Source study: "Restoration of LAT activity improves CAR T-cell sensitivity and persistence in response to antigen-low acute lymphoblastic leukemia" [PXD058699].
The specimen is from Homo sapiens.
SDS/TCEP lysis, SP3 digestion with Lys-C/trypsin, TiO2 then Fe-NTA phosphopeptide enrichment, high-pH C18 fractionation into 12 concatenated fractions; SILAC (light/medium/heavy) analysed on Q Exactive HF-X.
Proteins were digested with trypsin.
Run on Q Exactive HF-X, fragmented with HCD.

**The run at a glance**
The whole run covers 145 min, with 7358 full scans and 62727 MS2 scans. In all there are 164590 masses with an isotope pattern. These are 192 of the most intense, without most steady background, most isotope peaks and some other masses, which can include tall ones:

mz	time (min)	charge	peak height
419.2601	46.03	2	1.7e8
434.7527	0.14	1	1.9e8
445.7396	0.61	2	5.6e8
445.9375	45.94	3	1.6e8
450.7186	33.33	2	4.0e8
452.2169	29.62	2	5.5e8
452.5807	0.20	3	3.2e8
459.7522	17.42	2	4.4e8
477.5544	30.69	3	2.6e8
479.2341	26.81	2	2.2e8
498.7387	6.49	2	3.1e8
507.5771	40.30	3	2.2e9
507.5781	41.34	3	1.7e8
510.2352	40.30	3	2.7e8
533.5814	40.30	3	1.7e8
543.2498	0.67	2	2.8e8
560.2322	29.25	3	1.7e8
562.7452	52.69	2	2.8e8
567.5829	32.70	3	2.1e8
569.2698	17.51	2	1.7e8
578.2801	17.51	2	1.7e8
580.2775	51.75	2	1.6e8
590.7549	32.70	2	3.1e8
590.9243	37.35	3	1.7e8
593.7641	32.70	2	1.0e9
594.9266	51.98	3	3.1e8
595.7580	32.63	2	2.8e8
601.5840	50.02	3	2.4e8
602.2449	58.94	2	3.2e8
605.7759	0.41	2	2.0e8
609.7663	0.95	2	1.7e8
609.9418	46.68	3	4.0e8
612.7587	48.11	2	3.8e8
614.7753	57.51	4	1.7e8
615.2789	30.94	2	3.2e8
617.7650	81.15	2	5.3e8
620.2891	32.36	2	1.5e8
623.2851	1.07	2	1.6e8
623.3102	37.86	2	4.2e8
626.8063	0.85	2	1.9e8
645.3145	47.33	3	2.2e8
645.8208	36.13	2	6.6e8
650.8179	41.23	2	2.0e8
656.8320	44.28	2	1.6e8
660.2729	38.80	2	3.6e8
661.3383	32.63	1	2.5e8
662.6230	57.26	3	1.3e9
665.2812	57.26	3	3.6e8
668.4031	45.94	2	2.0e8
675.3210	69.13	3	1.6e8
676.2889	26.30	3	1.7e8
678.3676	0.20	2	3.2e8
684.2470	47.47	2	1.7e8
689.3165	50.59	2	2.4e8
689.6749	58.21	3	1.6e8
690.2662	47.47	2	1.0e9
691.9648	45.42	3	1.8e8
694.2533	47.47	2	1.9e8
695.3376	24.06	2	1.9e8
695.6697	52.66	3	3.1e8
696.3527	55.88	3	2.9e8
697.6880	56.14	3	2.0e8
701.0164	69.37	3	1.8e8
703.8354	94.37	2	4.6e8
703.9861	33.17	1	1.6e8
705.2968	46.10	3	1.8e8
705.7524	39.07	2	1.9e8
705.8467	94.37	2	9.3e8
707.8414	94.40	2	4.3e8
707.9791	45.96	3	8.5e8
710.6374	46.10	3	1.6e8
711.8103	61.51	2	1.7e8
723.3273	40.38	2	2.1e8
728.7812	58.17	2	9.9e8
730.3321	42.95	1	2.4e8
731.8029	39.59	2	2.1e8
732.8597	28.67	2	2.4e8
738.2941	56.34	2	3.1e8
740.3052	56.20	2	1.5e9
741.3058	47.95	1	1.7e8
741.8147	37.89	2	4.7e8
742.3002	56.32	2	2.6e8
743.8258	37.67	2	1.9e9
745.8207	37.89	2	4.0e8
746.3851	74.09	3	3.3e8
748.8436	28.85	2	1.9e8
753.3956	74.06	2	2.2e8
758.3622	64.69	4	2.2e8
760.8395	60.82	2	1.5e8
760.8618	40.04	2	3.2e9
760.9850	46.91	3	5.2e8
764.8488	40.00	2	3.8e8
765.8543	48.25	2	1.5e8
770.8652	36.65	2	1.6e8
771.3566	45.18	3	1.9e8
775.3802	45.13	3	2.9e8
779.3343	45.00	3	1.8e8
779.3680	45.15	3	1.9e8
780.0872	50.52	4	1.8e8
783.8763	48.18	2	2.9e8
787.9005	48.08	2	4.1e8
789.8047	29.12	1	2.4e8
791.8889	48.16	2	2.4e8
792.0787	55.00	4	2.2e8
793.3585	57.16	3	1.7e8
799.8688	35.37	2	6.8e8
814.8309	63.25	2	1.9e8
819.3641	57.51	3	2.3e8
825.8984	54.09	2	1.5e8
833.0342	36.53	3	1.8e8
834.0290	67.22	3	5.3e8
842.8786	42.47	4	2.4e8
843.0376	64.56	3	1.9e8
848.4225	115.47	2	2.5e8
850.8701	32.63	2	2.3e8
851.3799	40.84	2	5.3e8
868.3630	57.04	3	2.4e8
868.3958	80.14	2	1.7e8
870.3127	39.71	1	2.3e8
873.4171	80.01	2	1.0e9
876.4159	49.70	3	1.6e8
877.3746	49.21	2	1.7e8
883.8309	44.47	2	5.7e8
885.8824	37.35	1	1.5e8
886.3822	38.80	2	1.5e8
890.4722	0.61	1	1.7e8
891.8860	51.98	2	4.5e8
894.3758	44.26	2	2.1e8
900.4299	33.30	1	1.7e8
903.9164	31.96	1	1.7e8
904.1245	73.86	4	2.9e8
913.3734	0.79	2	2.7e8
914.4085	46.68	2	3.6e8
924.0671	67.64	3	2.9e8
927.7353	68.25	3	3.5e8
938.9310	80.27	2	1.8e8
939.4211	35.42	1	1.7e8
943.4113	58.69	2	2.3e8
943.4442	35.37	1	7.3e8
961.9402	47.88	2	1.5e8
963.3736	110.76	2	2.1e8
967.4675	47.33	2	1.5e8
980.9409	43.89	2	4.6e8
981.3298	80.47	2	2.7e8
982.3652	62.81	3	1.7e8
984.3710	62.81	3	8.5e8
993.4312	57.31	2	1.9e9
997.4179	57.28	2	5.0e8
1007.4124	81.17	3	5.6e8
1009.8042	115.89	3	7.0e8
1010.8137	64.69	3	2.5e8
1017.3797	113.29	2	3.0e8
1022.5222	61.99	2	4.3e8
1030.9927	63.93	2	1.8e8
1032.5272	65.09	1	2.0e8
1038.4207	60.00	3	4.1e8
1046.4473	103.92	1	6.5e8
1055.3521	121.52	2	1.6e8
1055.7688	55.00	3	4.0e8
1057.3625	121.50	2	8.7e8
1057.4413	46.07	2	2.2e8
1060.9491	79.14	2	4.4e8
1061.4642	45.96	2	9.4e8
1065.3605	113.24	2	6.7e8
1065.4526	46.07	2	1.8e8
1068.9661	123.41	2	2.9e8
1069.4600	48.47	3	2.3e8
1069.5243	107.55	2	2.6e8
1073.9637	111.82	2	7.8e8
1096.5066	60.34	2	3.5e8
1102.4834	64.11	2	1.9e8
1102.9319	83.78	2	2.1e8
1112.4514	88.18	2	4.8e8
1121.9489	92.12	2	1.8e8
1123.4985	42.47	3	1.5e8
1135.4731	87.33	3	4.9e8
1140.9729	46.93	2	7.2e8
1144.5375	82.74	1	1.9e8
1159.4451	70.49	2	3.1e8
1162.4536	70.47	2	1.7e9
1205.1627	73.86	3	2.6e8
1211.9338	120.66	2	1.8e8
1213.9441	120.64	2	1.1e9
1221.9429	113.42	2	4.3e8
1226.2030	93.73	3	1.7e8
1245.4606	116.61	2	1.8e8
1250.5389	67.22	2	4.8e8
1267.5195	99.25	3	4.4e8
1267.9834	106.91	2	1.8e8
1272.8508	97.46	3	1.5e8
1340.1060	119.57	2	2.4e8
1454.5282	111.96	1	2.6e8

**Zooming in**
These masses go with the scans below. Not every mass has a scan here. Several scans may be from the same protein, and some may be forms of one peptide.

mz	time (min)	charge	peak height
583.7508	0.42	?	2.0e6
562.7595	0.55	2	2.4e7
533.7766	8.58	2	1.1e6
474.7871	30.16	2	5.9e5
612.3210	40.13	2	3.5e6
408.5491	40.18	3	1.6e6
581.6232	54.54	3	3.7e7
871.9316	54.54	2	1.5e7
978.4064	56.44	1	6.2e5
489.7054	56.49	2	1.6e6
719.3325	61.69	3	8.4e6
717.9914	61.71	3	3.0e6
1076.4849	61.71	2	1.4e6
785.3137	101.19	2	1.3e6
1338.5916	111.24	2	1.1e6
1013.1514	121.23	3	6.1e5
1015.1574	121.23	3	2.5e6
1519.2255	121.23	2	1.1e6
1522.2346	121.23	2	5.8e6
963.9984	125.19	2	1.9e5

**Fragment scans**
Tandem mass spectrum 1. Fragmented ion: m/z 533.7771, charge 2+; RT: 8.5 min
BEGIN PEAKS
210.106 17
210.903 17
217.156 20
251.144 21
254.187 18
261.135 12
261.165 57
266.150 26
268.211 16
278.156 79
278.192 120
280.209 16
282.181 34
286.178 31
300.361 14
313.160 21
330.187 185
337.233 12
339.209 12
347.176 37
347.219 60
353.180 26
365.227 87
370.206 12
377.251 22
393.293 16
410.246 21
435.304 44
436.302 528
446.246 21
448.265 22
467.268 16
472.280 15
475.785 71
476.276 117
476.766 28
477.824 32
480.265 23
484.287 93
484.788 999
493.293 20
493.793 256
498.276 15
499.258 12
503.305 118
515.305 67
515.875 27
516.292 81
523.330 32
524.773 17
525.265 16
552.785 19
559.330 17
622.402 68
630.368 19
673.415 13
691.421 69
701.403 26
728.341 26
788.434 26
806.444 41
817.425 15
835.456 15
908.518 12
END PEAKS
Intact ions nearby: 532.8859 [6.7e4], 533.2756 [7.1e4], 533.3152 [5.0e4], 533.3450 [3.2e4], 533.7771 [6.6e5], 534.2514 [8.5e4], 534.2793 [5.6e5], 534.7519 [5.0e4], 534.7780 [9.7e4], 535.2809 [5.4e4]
Annotated peaks: 251.144 -> y2-NH3 | 278.156 -> b2 | 339.209 -> y3 | 347.176 -> b3-H3PO4 | 410.246 -> y4 | 446.246 -> b4-H3PO4 | 484.788 -> precursor-H3PO4^2 | 523.330 -> y5 | 524.773 -> precursor-H2O^2 | 525.265 -> precursor-NH3^2 | 559.330 -> b5-H3PO4 | 622.402 -> y6 | 630.368 -> b6-H3PO4 | 691.421 -> y7-H3PO4 | 701.403 -> b7-H3PO4 | 728.341 -> b6 | 788.434 -> b8-H3PO4 | 806.444 -> y8-H3PO4
Candidate: R[Label:13C(6)]DS[Phospho]VLAASR[Label:13C(6)] - 99%
From: Inositol 1,4,5-trisphosphate-gated calcium channel ITPR1 (ITPR1, Q14643)

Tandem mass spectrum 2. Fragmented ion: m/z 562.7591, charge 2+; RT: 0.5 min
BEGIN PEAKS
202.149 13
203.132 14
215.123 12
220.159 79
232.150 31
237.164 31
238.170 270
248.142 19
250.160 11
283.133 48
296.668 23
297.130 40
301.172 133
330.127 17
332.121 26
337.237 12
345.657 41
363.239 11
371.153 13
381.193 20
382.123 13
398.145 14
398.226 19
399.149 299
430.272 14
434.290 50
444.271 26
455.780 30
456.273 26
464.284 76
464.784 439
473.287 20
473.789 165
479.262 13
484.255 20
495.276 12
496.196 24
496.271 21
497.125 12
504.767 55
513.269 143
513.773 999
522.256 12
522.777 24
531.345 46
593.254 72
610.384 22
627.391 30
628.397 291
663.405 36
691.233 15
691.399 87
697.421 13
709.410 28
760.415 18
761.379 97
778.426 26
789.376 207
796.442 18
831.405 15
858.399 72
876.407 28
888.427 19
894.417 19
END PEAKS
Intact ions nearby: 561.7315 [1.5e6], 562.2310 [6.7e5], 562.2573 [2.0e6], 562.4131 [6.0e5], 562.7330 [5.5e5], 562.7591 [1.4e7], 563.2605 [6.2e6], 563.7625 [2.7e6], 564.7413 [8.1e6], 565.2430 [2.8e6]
Annotated peaks: 220.159 -> y2-H2O | 232.150 -> b2-H3PO4 | 238.170 -> y2 | 297.130 -> b5-H3PO4^2 | 330.127 -> b2 | 337.237 -> y3 | 345.657 -> b6-H3PO4^2 | 399.149 -> b3-H3PO4 | 430.272 -> y8-H3PO4^2 | 434.290 -> y4 | 479.262 -> y8^2 | 496.196 -> b4-H3PO4 | 497.125 -> b3 | 513.773 -> precursor-H3PO4^2 | 531.345 -> y5 | 593.254 -> b5-H3PO4 | 610.384 -> y6-H2O | 628.397 -> y6 | 691.233 -> b5 | 697.421 -> y7-H3PO4 | 789.376 -> b7-H3PO4 | 876.407 -> b8-H3PO4
Candidate: S[Phospho]R[Label:13C(6)]S[Phospho]PPPVSK[Label:2H(4)] - 90%
From: Serine/arginine-rich splicing factor 2 (SRSF2, Q01130)

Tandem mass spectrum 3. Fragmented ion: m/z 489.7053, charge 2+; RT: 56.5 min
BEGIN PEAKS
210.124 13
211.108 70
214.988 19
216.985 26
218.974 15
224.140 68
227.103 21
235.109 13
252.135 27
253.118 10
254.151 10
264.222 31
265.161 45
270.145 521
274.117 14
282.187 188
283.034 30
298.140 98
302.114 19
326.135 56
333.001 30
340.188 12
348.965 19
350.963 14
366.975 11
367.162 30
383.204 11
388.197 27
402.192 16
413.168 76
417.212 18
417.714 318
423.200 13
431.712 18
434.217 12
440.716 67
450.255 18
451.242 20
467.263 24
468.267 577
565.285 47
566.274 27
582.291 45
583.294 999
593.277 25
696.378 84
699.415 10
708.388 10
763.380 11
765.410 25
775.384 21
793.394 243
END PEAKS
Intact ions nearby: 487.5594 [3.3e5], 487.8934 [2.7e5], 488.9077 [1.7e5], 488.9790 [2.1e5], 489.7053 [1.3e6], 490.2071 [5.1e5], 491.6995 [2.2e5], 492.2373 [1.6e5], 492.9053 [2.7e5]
Annotated peaks: 265.161 -> y2-NH3 | 282.187 -> y2 | 283.034 -> b2 | 298.140 -> b3-H3PO4 | 302.114 -> int(DW) | 383.204 -> y6-H3PO4^2 | 413.168 -> b4-H3PO4 | 440.716 -> precursor-H3PO4^2 | 450.255 -> y3-H2O | 451.242 -> y3-NH3 | 468.267 -> y3 | 565.285 -> y4-H2O | 583.294 -> y4 | 696.378 -> y5
Candidate: DS[Phospho]LDWTR[Label:13C(6)] - 99%
From: Bifunctional arginine demethylase and lysyl-hydroxylase JMJD6 (JMJD6, Q6NYC1)

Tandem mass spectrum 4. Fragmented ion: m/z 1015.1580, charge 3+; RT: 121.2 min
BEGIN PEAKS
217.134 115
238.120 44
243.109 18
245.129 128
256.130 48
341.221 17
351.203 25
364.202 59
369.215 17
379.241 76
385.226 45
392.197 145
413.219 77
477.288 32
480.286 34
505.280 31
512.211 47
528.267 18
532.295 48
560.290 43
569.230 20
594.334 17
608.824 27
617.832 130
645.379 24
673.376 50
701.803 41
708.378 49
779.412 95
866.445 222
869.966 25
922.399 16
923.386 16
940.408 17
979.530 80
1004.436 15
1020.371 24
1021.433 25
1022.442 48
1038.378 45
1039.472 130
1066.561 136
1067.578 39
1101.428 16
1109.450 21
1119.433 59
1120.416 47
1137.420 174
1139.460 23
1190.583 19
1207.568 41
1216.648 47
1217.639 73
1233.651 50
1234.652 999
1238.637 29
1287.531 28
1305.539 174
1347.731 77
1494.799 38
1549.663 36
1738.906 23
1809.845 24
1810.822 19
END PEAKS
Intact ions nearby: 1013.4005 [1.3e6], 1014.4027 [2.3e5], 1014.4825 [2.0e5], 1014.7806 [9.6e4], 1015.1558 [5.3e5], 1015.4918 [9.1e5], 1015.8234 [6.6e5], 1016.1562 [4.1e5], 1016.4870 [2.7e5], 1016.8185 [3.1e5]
Annotated peaks: 217.134 -> int(PF-CO) | 238.120 -> int(PAS-H2O) | 243.109 -> b2 | 245.129 -> int(PF) | 256.130 -> int(PAS) | 369.215 -> int(LPAS) | 379.241 -> y3 | 392.197 -> int(PFF) | 413.219 -> int(PAPF) | 480.286 -> y4 | 505.280 -> int(PFFL) | 512.211 -> b5-H3PO4 | 528.267 -> int(PTTEV) | 560.290 -> y11-H2O^2 | 594.334 -> y5 | 608.824 -> y12-H2O^2 | 617.832 -> y12^2 | 673.376 -> int(PAPFFL) | 708.378 -> y6 | 779.412 -> y7 | 866.445 -> y8 | 869.966 -> y16^2 | 940.408 -> b9-H3PO4 | 979.530 -> y9 | 1020.371 -> b9-H2O | 1038.378 -> b9 | 1039.472 -> b10-H3PO4 | 1066.561 -> y10 | 1119.433 -> b10-H2O | 1120.416 -> b10-NH3 | 1207.568 -> b12-H3PO4 | 1216.648 -> y12-H2O | 1217.639 -> y23^2 | 1234.652 -> y12 | 1287.531 -> b12-H2O | 1305.539 -> b12 | 1347.731 -> y13 | 1494.799 -> y14 | 1549.663 -> b14 | 1738.906 -> y16
Candidate: NQGET[Phospho]PTTEVPAPFFLPASLSANNTPTR[Label:13C(6)] - 90%; alternatively NQGETPT[Phospho]TEVPAPFFLPASLSANNTPTR[Label:13C(6)] - 5%
Positional isomers that this scan does not fully resolve.
From: Cell division cycle protein 23 homolog (CDC23, Q9UJX2)

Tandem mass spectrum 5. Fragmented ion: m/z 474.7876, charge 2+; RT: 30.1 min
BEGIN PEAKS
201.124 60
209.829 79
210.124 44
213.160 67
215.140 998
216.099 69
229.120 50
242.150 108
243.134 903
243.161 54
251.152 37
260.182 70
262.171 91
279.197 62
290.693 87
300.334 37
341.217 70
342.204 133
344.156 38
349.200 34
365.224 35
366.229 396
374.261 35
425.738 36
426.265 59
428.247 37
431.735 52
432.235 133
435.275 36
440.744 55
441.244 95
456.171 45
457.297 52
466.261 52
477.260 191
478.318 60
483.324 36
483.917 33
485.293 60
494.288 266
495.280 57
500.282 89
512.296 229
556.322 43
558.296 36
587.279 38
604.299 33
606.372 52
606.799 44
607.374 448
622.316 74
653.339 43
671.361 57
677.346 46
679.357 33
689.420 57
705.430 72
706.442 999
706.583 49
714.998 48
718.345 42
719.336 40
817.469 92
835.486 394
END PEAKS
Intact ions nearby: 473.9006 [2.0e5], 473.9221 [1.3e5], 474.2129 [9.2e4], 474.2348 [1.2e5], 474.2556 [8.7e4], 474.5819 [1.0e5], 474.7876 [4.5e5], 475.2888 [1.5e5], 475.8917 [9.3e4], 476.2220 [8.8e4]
Annotated peaks: 201.124 -> int(EV-CO) | 213.160 -> int(VL) | 215.140 -> a2 | 216.099 -> int(QS) | 229.120 -> int(EV) | 242.150 -> int(LQ) | 243.134 -> b2 | 262.171 -> y2-NH3 | 279.197 -> y2 | 341.217 -> int(VLQ) | 342.204 -> b3 | 344.156 -> int(QSQ) | 349.200 -> y3-NH3 | 366.229 -> y3 | 477.260 -> y4-NH3 | 494.288 -> y4 | 607.374 -> y5 | 689.420 -> y6-NH3 | 706.442 -> y6 | 817.469 -> y7-H2O | 835.486 -> y7
Candidate: LEVLQSQK[Label:2H(4)] - 99%
From: Tyrosine-protein phosphatase non-receptor type 6 (PTPN6, P29350)

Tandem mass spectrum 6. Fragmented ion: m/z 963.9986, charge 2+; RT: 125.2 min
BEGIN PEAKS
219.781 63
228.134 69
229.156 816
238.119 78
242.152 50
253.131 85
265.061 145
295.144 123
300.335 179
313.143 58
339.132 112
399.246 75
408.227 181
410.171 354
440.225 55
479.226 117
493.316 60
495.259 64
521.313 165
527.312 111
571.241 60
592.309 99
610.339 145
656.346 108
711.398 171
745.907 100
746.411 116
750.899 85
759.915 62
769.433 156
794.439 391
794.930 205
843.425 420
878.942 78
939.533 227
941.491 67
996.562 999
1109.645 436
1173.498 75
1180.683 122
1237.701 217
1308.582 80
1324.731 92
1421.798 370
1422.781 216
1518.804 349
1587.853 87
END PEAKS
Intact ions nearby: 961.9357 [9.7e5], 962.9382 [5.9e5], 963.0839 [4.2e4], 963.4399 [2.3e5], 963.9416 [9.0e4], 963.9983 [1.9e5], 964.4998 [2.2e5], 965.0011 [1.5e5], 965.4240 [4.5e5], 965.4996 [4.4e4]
Annotated peaks: 228.134 -> int(IGG) | 242.152 -> b3 | 265.061 -> int(PS[Phospho]) | 399.246 -> y3 | 408.227 -> b5-H3PO4 | 527.312 -> y4 | 592.309 -> b7-H3PO4 | 656.346 -> y5 | 711.398 -> y14^2 | 745.907 -> y15-H3PO4^2 | 746.411 -> y15-H3PO4^2 isotope | 769.433 -> y6 | 794.439 -> y16-H3PO4^2 | 843.425 -> y16^2 | 878.942 -> y17^2 | 939.533 -> y8 | 996.562 -> y9 | 1109.645 -> y10 | 1180.683 -> y11 | 1237.701 -> y12 | 1324.731 -> y13 | 1421.798 -> y14 | 1587.853 -> y16-H3PO4
Candidate: AVAPS[Phospho]PSGAIGGLLEQFAR[Label:13C(6)] - 99%
From: Phosphatidylinositol-3,5-bisphosphate 3-phosphatase MTMR14 (MTMR14, Q8NCE2)

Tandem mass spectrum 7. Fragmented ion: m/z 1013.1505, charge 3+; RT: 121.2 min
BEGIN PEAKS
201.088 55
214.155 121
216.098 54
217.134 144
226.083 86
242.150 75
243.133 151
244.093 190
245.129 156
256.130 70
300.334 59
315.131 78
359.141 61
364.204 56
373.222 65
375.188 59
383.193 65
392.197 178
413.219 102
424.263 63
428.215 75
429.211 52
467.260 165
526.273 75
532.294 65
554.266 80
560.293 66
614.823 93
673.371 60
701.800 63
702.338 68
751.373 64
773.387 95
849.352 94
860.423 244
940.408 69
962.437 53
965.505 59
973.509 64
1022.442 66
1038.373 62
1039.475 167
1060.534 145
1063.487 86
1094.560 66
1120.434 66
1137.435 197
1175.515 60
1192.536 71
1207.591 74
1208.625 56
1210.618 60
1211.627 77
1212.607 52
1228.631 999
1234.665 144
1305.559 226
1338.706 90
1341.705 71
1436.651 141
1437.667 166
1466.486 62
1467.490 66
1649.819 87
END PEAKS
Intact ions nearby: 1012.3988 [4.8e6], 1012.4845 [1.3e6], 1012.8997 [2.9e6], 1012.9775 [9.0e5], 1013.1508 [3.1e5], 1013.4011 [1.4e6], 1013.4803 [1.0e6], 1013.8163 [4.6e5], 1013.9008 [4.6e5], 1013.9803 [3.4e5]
Relative to scan 4, the neutral mass is about 6.02 Da lighter. Shared peaks include that scan's b9 and b12. Shifted by that mass: scan 4's y3 to 373.222, y7 to 773.387, y8 to 860.423, y9 to 973.509, y10 to 1060.534.
Annotated peaks: 226.083 -> b2-NH3 | 256.130 -> int(PAS) | 315.131 -> int(QGE) | 373.222 -> y3 | 392.197 -> int(PFF) | 413.219 -> int(PAPF) | 614.823 -> y12^2 | 673.371 -> int(PAPFFL) | 773.387 -> y7 | 860.423 -> y8 | 940.408 -> b9-H3PO4 | 973.509 -> y9 | 1038.373 -> b9 | 1039.475 -> b10-H3PO4 | 1060.534 -> y10 | 1120.434 -> b10-NH3 | 1137.435 -> b10 | 1210.618 -> y12-H2O | 1211.627 -> y12-H2O isotope | 1228.631 -> y12 | 1305.559 -> b12 | 1341.705 -> y13
Candidate: NQGET[Phospho]PTTEVPAPFFLPASLSANNTPTR - 75%; alternatively NQGETPT[Phospho]TEVPAPFFLPASLSANNTPTR - 5%; alternatively NQGETPTT[Phospho]EVPAPFFLPASLSANNTPTR - 5%
Positional isomers that this scan does not fully resolve.
From: Cell division cycle protein 23 homolog (CDC23, Q9UJX2)

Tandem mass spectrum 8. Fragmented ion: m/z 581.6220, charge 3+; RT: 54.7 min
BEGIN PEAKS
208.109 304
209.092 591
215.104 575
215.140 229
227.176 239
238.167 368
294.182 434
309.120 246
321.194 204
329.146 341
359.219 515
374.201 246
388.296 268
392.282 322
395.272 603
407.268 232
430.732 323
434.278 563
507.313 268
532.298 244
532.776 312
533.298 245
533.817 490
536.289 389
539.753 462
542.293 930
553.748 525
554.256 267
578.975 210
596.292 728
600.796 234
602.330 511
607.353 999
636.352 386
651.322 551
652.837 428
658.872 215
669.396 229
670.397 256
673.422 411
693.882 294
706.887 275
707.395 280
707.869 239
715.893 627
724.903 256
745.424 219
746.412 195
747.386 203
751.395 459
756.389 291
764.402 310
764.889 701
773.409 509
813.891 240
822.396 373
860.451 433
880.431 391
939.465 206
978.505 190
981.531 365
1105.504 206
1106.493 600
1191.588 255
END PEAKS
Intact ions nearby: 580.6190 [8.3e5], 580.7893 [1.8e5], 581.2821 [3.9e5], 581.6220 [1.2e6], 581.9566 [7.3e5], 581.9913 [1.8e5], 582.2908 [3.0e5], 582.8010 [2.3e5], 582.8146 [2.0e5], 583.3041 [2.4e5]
Annotated peaks: 215.104 -> b2 | 329.146 -> b3 | 395.272 -> y3 | 600.796 -> y9^2 | 602.330 -> y10-H3PO4^2 | 607.353 -> y5 | 651.322 -> y10^2 | 658.872 -> y11-H3PO4^2 | 707.869 -> y11^2 | 715.893 -> y12-H3PO4^2 | 764.889 -> y12^2 | 773.409 -> y13-H3PO4^2 | 813.891 -> y13-NH3^2 | 822.396 -> y13^2
Candidate: VDNLTYR[Label:13C(6)]TS[Phospho]PDTLR[Label:13C(6)] - 90%; alternatively VDNLTYR[Label:13C(6)]T[Phospho]SPDTLR[Label:13C(6)] - 5%
Positional isomers that this scan does not fully resolve.
From: Serine/arginine-rich splicing factor 2 (SRSF2, Q01130)

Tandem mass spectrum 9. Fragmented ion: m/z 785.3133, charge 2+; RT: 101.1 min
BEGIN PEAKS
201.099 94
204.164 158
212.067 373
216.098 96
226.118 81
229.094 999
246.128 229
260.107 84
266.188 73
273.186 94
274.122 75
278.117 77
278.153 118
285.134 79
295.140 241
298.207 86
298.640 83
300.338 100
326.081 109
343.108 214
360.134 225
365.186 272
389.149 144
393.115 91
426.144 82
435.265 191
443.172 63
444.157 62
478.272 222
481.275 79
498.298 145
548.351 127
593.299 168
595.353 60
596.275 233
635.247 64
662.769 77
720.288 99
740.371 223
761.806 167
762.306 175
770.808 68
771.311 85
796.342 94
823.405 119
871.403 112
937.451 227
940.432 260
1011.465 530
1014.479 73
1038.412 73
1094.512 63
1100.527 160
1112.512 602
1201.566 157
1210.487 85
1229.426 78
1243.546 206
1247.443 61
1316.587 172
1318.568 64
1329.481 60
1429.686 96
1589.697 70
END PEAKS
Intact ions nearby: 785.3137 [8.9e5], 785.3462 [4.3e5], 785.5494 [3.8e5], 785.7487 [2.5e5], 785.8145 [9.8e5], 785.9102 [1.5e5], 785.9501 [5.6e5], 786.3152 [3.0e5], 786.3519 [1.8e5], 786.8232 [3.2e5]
Annotated peaks: 201.099 -> a2 | 212.067 -> b2-NH3 | 229.094 -> b2 | 278.153 -> y2 | 343.108 -> b3-NH3 | 360.134 -> b3 | 365.186 -> y3 | 443.172 -> b4-H2O | 444.157 -> b4-NH3 | 478.272 -> y4 | 593.299 -> y5 | 740.371 -> y6 | 871.403 -> y7 | 940.432 -> y8-H3PO4 | 1011.465 -> y9-H3PO4 | 1038.412 -> y8 | 1112.512 -> y10-H3PO4 | 1210.487 -> y10 | 1243.546 -> y11-H3PO4
Candidate: NNMTAS[Phospho]MFDLSMK - 99%
From: Rab11 family-interacting protein 1 (RAB11FIP1, Q6WKZ4) (or a close relative)

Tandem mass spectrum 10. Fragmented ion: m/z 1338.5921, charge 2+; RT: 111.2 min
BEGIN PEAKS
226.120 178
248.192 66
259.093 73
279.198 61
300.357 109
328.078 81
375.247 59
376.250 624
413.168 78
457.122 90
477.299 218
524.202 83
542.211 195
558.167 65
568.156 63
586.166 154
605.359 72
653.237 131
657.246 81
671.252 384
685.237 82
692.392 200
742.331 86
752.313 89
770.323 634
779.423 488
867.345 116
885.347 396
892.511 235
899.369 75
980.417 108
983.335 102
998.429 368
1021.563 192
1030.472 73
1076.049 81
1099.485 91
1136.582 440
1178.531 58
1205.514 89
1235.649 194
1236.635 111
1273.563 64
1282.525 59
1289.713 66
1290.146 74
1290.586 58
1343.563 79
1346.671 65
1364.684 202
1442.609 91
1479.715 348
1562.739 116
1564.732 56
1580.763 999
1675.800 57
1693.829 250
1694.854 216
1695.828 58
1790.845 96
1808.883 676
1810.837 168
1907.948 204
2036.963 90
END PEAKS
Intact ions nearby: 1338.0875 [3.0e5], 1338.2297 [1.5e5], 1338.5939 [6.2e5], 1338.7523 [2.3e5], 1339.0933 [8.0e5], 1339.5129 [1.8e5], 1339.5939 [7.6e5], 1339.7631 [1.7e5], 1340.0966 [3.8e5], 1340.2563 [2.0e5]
Annotated peaks: 226.120 -> int(PQ) | 259.093 -> int(EE) | 279.198 -> y2 | 376.250 -> y3 | 413.168 -> b4-H3PO4 | 477.299 -> y4 | 542.211 -> b5-H3PO4 | 605.359 -> y5 | 671.252 -> b6-H3PO4 | 692.392 -> y6 | 770.323 -> b7-H3PO4 | 779.423 -> y7 | 885.347 -> b8-H3PO4 | 892.511 -> y8 | 983.335 -> b8 | 998.429 -> b9-H3PO4 | 1021.563 -> y9 | 1099.485 -> b10-H3PO4 | 1136.582 -> y10 | 1235.649 -> y11 | 1343.563 -> b12-H3PO4 | 1346.671 -> y12-H2O | 1364.684 -> y12 | 1442.609 -> b13-H3PO4 | 1479.715 -> y13 | 1562.739 -> y14-H2O | 1580.763 -> y14 | 1693.829 -> y15 | 1790.845 -> y16-H2O | 1808.883 -> y16 | 1907.948 -> y17 | 2036.963 -> y18
Candidate: LS[Phospho]DDEEVDITDEVDELSSQTPQK[Label:2H(4)] - 99%
From: Deubiquitinase MYSM1 (MYSM1, Q5VVJ2)

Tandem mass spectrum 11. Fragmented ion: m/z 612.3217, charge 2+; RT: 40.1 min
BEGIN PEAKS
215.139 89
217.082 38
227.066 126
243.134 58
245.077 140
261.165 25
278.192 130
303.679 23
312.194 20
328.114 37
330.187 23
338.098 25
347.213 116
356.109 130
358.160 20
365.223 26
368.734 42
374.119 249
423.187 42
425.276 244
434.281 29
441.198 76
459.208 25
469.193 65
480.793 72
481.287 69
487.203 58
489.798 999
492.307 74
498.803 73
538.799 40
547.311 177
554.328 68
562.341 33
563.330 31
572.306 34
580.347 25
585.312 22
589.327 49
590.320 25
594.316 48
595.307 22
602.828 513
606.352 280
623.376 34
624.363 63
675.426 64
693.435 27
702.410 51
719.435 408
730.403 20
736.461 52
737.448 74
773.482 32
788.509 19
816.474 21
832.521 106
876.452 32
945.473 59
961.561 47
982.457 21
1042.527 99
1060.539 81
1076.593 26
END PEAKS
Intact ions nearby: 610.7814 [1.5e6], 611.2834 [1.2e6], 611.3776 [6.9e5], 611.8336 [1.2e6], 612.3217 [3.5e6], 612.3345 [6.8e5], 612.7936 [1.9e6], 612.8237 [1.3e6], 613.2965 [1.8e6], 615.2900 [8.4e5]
Annotated peaks: 563.330 -> precursor-H3PO4^2 | 773.482 -> y7
Candidate: S[Phospho]SPVHIIATSK[Label:2H(4)] - 25%
From: HMG box-containing protein 1 (HBP1, O60381), if the peptide is right

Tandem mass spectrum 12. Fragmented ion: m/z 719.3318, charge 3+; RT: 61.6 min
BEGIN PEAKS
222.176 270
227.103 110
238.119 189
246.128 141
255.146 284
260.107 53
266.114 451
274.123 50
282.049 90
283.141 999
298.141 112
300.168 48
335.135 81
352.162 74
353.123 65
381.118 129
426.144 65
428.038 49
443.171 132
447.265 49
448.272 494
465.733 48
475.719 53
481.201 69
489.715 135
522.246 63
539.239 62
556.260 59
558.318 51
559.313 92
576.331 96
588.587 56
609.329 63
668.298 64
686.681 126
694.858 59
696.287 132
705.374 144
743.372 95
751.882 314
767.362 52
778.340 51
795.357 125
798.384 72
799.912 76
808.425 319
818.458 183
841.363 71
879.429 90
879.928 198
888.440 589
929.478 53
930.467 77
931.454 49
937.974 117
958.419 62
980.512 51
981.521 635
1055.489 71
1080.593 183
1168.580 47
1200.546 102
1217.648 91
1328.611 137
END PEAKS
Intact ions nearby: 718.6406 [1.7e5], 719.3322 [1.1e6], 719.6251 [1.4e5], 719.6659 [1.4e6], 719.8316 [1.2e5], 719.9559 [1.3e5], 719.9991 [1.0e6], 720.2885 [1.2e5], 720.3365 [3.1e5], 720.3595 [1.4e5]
Annotated peaks: 222.176 -> y2 | 227.103 -> int(PE) | 246.128 -> int(C[Carbamidomethyl]I-CO) | 260.107 -> int(VC[Carbamidomethyl]) | 274.123 -> int(C[Carbamidomethyl]I) | 282.049 -> b2 | 283.141 -> b3-H3PO4 | 298.141 -> int(PEA) | 353.123 -> a3 | 381.118 -> b3 | 443.171 -> b4-H3PO4 | 448.272 -> y4 | 489.715 -> b9-H3PO4^2 | 556.260 -> b5-H3PO4 | 558.318 -> y5-H2O | 576.331 -> y5 | 609.329 -> y10^2 | 694.858 -> y12^2 | 705.374 -> y6 | 743.372 -> y13-NH3^2 | 751.882 -> y13^2 | 799.912 -> y14-NH3^2 | 808.425 -> y14^2 | 818.458 -> y7 | 841.363 -> b8-H3PO4 | 879.429 -> y15-H2O^2 | 879.928 -> y15-NH3^2 | 888.440 -> y15^2 | 937.974 -> y16^2 | 981.521 -> y8 | 1080.593 -> y9 | 1217.648 -> y10
Candidate: S[Phospho]NVC[Carbamidomethyl]INGNHVYLEQPEAK[Label:2H(4)] - 99%
From: Rab11 family-interacting protein 1 (RAB11FIP1, Q6WKZ4)

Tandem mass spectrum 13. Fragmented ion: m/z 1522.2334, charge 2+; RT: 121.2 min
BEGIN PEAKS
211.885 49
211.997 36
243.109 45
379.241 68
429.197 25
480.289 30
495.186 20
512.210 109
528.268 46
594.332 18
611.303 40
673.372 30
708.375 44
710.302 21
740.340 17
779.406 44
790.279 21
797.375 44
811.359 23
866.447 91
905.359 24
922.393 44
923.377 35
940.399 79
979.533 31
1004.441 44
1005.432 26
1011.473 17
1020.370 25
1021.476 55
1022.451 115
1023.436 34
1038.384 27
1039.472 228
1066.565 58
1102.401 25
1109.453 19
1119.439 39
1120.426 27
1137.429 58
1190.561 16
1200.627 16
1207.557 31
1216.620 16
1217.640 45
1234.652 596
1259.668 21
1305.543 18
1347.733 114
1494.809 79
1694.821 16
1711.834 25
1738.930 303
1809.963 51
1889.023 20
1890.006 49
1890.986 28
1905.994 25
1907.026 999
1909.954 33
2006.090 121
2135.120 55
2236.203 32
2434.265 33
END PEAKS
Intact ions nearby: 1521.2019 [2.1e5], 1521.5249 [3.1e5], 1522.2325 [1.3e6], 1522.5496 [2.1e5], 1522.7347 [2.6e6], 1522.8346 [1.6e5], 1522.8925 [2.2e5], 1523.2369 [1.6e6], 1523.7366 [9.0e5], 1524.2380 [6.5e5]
Same neutral mass as scan 4, at another charge and at about the same time. Shared peaks include scan 4's y8, y9, y10, y12, y13, y14, y16 and y23^2.
Annotated peaks: 243.109 -> b2 | 379.241 -> y3 | 429.197 -> int(PTTE) | 480.289 -> y4 | 512.210 -> b5-H3PO4 | 528.268 -> int(PTTEV) | 594.332 -> y5 | 673.372 -> int(PAPFFL) | 708.375 -> y6 | 710.302 -> b7-H3PO4 | 779.406 -> y7 | 790.279 -> b7-H2O | 811.359 -> b8-H3PO4 | 866.447 -> y8 | 940.399 -> b9-H3PO4 | 979.533 -> y9 | 1020.370 -> b9-H2O | 1038.384 -> b9 | 1039.472 -> b10-H3PO4 | 1066.565 -> y10 | 1119.439 -> b10-H2O | 1120.426 -> b10-NH3 | 1207.557 -> b12-H3PO4 | 1217.640 -> y23^2 | 1234.652 -> y12 | 1305.543 -> b12 | 1347.733 -> y13 | 1494.809 -> y14 | 1711.834 -> b16-H3PO4 | 1738.930 -> y16 | 1809.963 -> y17 | 1889.023 -> y18-H2O | 1890.006 -> y18-NH3 | 1907.026 -> y18 | 2006.090 -> y19 | 2135.120 -> y20 | 2236.203 -> y21 | 2434.265 -> y23
Candidate: NQGET[Phospho]PTTEVPAPFFLPASLSANNTPTR[Label:13C(6)] - 98%
From: Cell division cycle protein 23 homolog (CDC23, Q9UJX2)

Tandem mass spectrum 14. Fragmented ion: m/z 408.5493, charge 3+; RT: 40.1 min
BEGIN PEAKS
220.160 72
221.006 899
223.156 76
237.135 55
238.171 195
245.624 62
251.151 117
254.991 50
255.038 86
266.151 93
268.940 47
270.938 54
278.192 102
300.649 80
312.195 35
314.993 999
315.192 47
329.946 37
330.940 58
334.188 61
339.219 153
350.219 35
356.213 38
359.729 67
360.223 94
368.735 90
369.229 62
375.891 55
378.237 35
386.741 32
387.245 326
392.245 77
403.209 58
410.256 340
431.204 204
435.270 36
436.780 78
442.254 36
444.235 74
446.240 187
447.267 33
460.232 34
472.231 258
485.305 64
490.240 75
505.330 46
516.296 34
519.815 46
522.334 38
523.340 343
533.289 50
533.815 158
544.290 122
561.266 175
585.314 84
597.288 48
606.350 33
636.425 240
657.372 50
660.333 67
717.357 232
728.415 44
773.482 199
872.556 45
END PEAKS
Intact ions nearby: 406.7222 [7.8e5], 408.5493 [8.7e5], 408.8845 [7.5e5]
Annotated peaks: 220.160 -> y2-H2O | 238.171 -> y2 | 245.624 -> b5-H3PO4^2 | 255.038 -> b2 | 334.188 -> int(PVH) | 339.219 -> y3 | 350.219 -> int(VHI) | 375.891 -> precursor-H3PO4^3 | 378.237 -> y7-H2O^2 | 387.245 -> y7^2 | 392.245 -> y4-H2O | 410.256 -> y4 | 435.270 -> int(HIIA) | 436.780 -> y8^2 | 485.305 -> y9^2 | 490.240 -> b5-H3PO4 | 505.330 -> y5-H2O | 519.815 -> y10-H3PO4^2 | 523.340 -> y5 | 636.425 -> y6 | 773.482 -> y7 | 872.556 -> y8
Candidate: SS[Phospho]PVHIIATSK[Label:2H(4)] - 90%; alternatively S[Phospho]SPVHIIATSK[Label:2H(4)] - 5%
Positional isomers that this scan does not fully resolve.
From: HMG box-containing protein 1 (HBP1, O60381)

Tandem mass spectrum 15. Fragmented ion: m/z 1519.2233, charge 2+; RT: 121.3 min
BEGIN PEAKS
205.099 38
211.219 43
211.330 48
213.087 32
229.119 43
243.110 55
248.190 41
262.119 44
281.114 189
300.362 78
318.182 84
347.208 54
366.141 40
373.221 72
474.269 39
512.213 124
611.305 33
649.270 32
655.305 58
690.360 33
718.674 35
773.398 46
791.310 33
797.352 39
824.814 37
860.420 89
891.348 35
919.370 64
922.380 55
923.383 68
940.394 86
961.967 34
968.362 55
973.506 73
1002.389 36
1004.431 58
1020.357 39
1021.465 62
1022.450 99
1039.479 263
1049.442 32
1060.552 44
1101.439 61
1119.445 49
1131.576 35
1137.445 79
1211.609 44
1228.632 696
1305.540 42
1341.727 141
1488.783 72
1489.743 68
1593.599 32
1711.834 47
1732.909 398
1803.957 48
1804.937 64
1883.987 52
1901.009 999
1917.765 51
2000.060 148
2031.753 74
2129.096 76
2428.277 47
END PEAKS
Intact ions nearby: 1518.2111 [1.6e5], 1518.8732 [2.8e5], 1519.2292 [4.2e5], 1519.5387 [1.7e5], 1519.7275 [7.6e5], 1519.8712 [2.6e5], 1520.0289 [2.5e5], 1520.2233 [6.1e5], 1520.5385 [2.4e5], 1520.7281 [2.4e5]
Compared with scan 4, the neutral mass is about 6.02 Da lighter. Shared peaks include that scan's b2 and b12. Shifted by that mass: scan 4's y3 to 373.221, y4 to 474.269, y7 to 773.398, y8 to 860.420, y9 to 973.506.
Annotated peaks: 229.119 -> int(EV) | 243.110 -> b2 | 373.221 -> y3 | 474.269 -> y4 | 512.213 -> b5-H3PO4 | 773.398 -> y7 | 860.420 -> y8 | 940.394 -> b9-H3PO4 | 973.506 -> y9 | 1020.357 -> b9-H2O | 1039.479 -> b10-H3PO4 | 1060.552 -> y10 | 1119.445 -> b10-H2O | 1131.576 -> y11 | 1137.445 -> b10 | 1211.609 -> y12-NH3 | 1228.632 -> y12 | 1305.540 -> b12 | 1341.727 -> y13 | 1488.783 -> y14 | 1711.834 -> b16-H3PO4 | 1732.909 -> y16 | 1803.957 -> y17 | 1883.987 -> y18-NH3 | 1901.009 -> y18 | 2000.060 -> y19 | 2129.096 -> y20 | 2428.277 -> y23
Candidate: NQGET[Phospho]PTTEVPAPFFLPASLSANNTPTR - 98%
From: Cell division cycle protein 23 homolog (CDC23, Q9UJX2)

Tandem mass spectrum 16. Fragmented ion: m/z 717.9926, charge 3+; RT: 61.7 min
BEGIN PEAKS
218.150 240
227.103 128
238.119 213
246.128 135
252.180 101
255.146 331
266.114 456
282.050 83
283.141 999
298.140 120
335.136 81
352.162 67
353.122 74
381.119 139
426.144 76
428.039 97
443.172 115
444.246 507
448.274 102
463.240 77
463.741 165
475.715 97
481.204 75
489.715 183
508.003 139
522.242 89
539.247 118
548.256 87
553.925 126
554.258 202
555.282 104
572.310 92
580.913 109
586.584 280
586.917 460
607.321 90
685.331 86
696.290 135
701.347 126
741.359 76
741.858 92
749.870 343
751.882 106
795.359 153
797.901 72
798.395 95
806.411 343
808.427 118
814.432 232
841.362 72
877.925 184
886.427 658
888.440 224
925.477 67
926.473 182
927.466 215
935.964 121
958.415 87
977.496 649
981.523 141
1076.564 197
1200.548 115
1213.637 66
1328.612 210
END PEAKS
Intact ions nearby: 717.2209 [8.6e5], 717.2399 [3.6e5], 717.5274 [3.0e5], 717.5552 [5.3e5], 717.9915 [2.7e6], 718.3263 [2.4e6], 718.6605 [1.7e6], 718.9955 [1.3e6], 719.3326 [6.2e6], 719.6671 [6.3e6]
Compared with scan 12, the neutral mass is about 4.02 Da lighter. The peaks in common include that scan's b2 and b3. Moved by the same mass: scan 12's y4 to 444.246, y5 to 572.310, y6 to 701.347, y7 to 814.432, y8 to 977.496.
Annotated peaks: 218.150 -> y2 | 227.103 -> int(PE) | 282.050 -> b2 | 283.141 -> b3-H3PO4 | 298.140 -> int(PEA) | 353.122 -> a3 | 381.119 -> b3 | 443.172 -> b4-H3PO4 | 444.246 -> y4 | 489.715 -> b9-H3PO4^2 | 539.247 -> b10-H3PO4^2 | 555.282 -> y5-NH3 | 572.310 -> y5 | 607.321 -> y10^2 | 685.331 -> precursor-H3PO4^3 | 701.347 -> y6 | 741.359 -> y13-NH3^2 | 741.858 -> y13-NH3^2 isotope | 749.870 -> y13^2 | 797.901 -> y14-NH3^2 | 806.411 -> y14^2 | 814.432 -> y7 | 841.362 -> b8-H3PO4 | 886.427 -> y15^2 | 935.964 -> y16^2 | 977.496 -> y8 | 1076.564 -> y9
Candidate: S[Phospho]NVC[Carbamidomethyl]INGNHVYLEQPEAK - 99%
From: Rab11 family-interacting protein 1 (RAB11FIP1, Q6WKZ4)

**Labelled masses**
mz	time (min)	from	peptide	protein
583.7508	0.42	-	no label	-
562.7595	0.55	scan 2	S[Phospho]R[Label:13C(6)]S[Phospho]PPPVSK[Label:2H(4)]	SRSF2
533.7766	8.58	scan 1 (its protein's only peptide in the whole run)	R[Label:13C(6)]DS[Phospho]VLAASR[Label:13C(6)]	ITPR1 (rests on one peptide)
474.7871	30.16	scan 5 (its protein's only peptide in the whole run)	LEVLQSQK[Label:2H(4)]	PTPN6 (rests on one peptide)
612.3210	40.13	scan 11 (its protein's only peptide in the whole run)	S[Phospho]SPVHIIATSK[Label:2H(4)] (only a guess)	HBP1, if the peptide is right (rests on one peptide)
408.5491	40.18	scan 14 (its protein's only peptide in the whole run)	SS[Phospho]PVHIIATSK[Label:2H(4)] (site uncertain)	HBP1 (rests on one peptide)
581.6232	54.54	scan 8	VDNLTYR[Label:13C(6)]TS[Phospho]PDTLR[Label:13C(6)] (site uncertain)	SRSF2
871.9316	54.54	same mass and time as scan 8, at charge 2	VDNLTYR[Label:13C(6)]TS[Phospho]PDTLR[Label:13C(6)] (site uncertain)	SRSF2
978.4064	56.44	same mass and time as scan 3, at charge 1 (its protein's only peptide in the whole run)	DS[Phospho]LDWTR[Label:13C(6)]	JMJD6 (rests on one peptide)
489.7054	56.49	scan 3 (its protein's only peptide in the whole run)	DS[Phospho]LDWTR[Label:13C(6)]	JMJD6 (rests on one peptide)
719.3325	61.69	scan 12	S[Phospho]NVC[Carbamidomethyl]INGNHVYLEQPEAK[Label:2H(4)]	RAB11FIP1
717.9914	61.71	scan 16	S[Phospho]NVC[Carbamidomethyl]INGNHVYLEQPEAK	RAB11FIP1
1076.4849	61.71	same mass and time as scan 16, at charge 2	S[Phospho]NVC[Carbamidomethyl]INGNHVYLEQPEAK	RAB11FIP1
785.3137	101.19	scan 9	NNMTAS[Phospho]MFDLSMK	RAB11FIP1 (or a close relative)
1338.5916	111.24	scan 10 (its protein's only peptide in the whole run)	LS[Phospho]DDEEVDITDEVDELSSQTPQK[Label:2H(4)]	MYSM1 (rests on one peptide)
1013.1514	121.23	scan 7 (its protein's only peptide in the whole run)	NQGET[Phospho]PTTEVPAPFFLPASLSANNTPTR (site uncertain)	CDC23 (rests on one peptide)
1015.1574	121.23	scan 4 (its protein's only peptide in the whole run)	NQGET[Phospho]PTTEVPAPFFLPASLSANNTPTR[Label:13C(6)] (site uncertain)	CDC23 (rests on one peptide)
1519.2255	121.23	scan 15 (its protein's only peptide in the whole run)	NQGET[Phospho]PTTEVPAPFFLPASLSANNTPTR	CDC23 (rests on one peptide)
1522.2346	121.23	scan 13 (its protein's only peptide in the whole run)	NQGET[Phospho]PTTEVPAPFFLPASLSANNTPTR[Label:13C(6)]	CDC23 (rests on one peptide)
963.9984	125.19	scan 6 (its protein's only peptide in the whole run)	AVAPS[Phospho]PSGAIGGLLEQFAR[Label:13C(6)]	MTMR14 (rests on one peptide)

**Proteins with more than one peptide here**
- Scans 2 and 8: 2 peptides of Serine/arginine-rich splicing factor 2 (SRSF2, Q01130). These scans cover residues 18-31 and 189-197 of its 221 residues.
- Scans 9, 12 and 16: 2 peptides of Rab11 family-interacting protein 1 (RAB11FIP1, Q6WKZ4). These scans cover residues 151-163 and 315-332 of its 1283 residues. 1 of the peptides could also come from a close relative.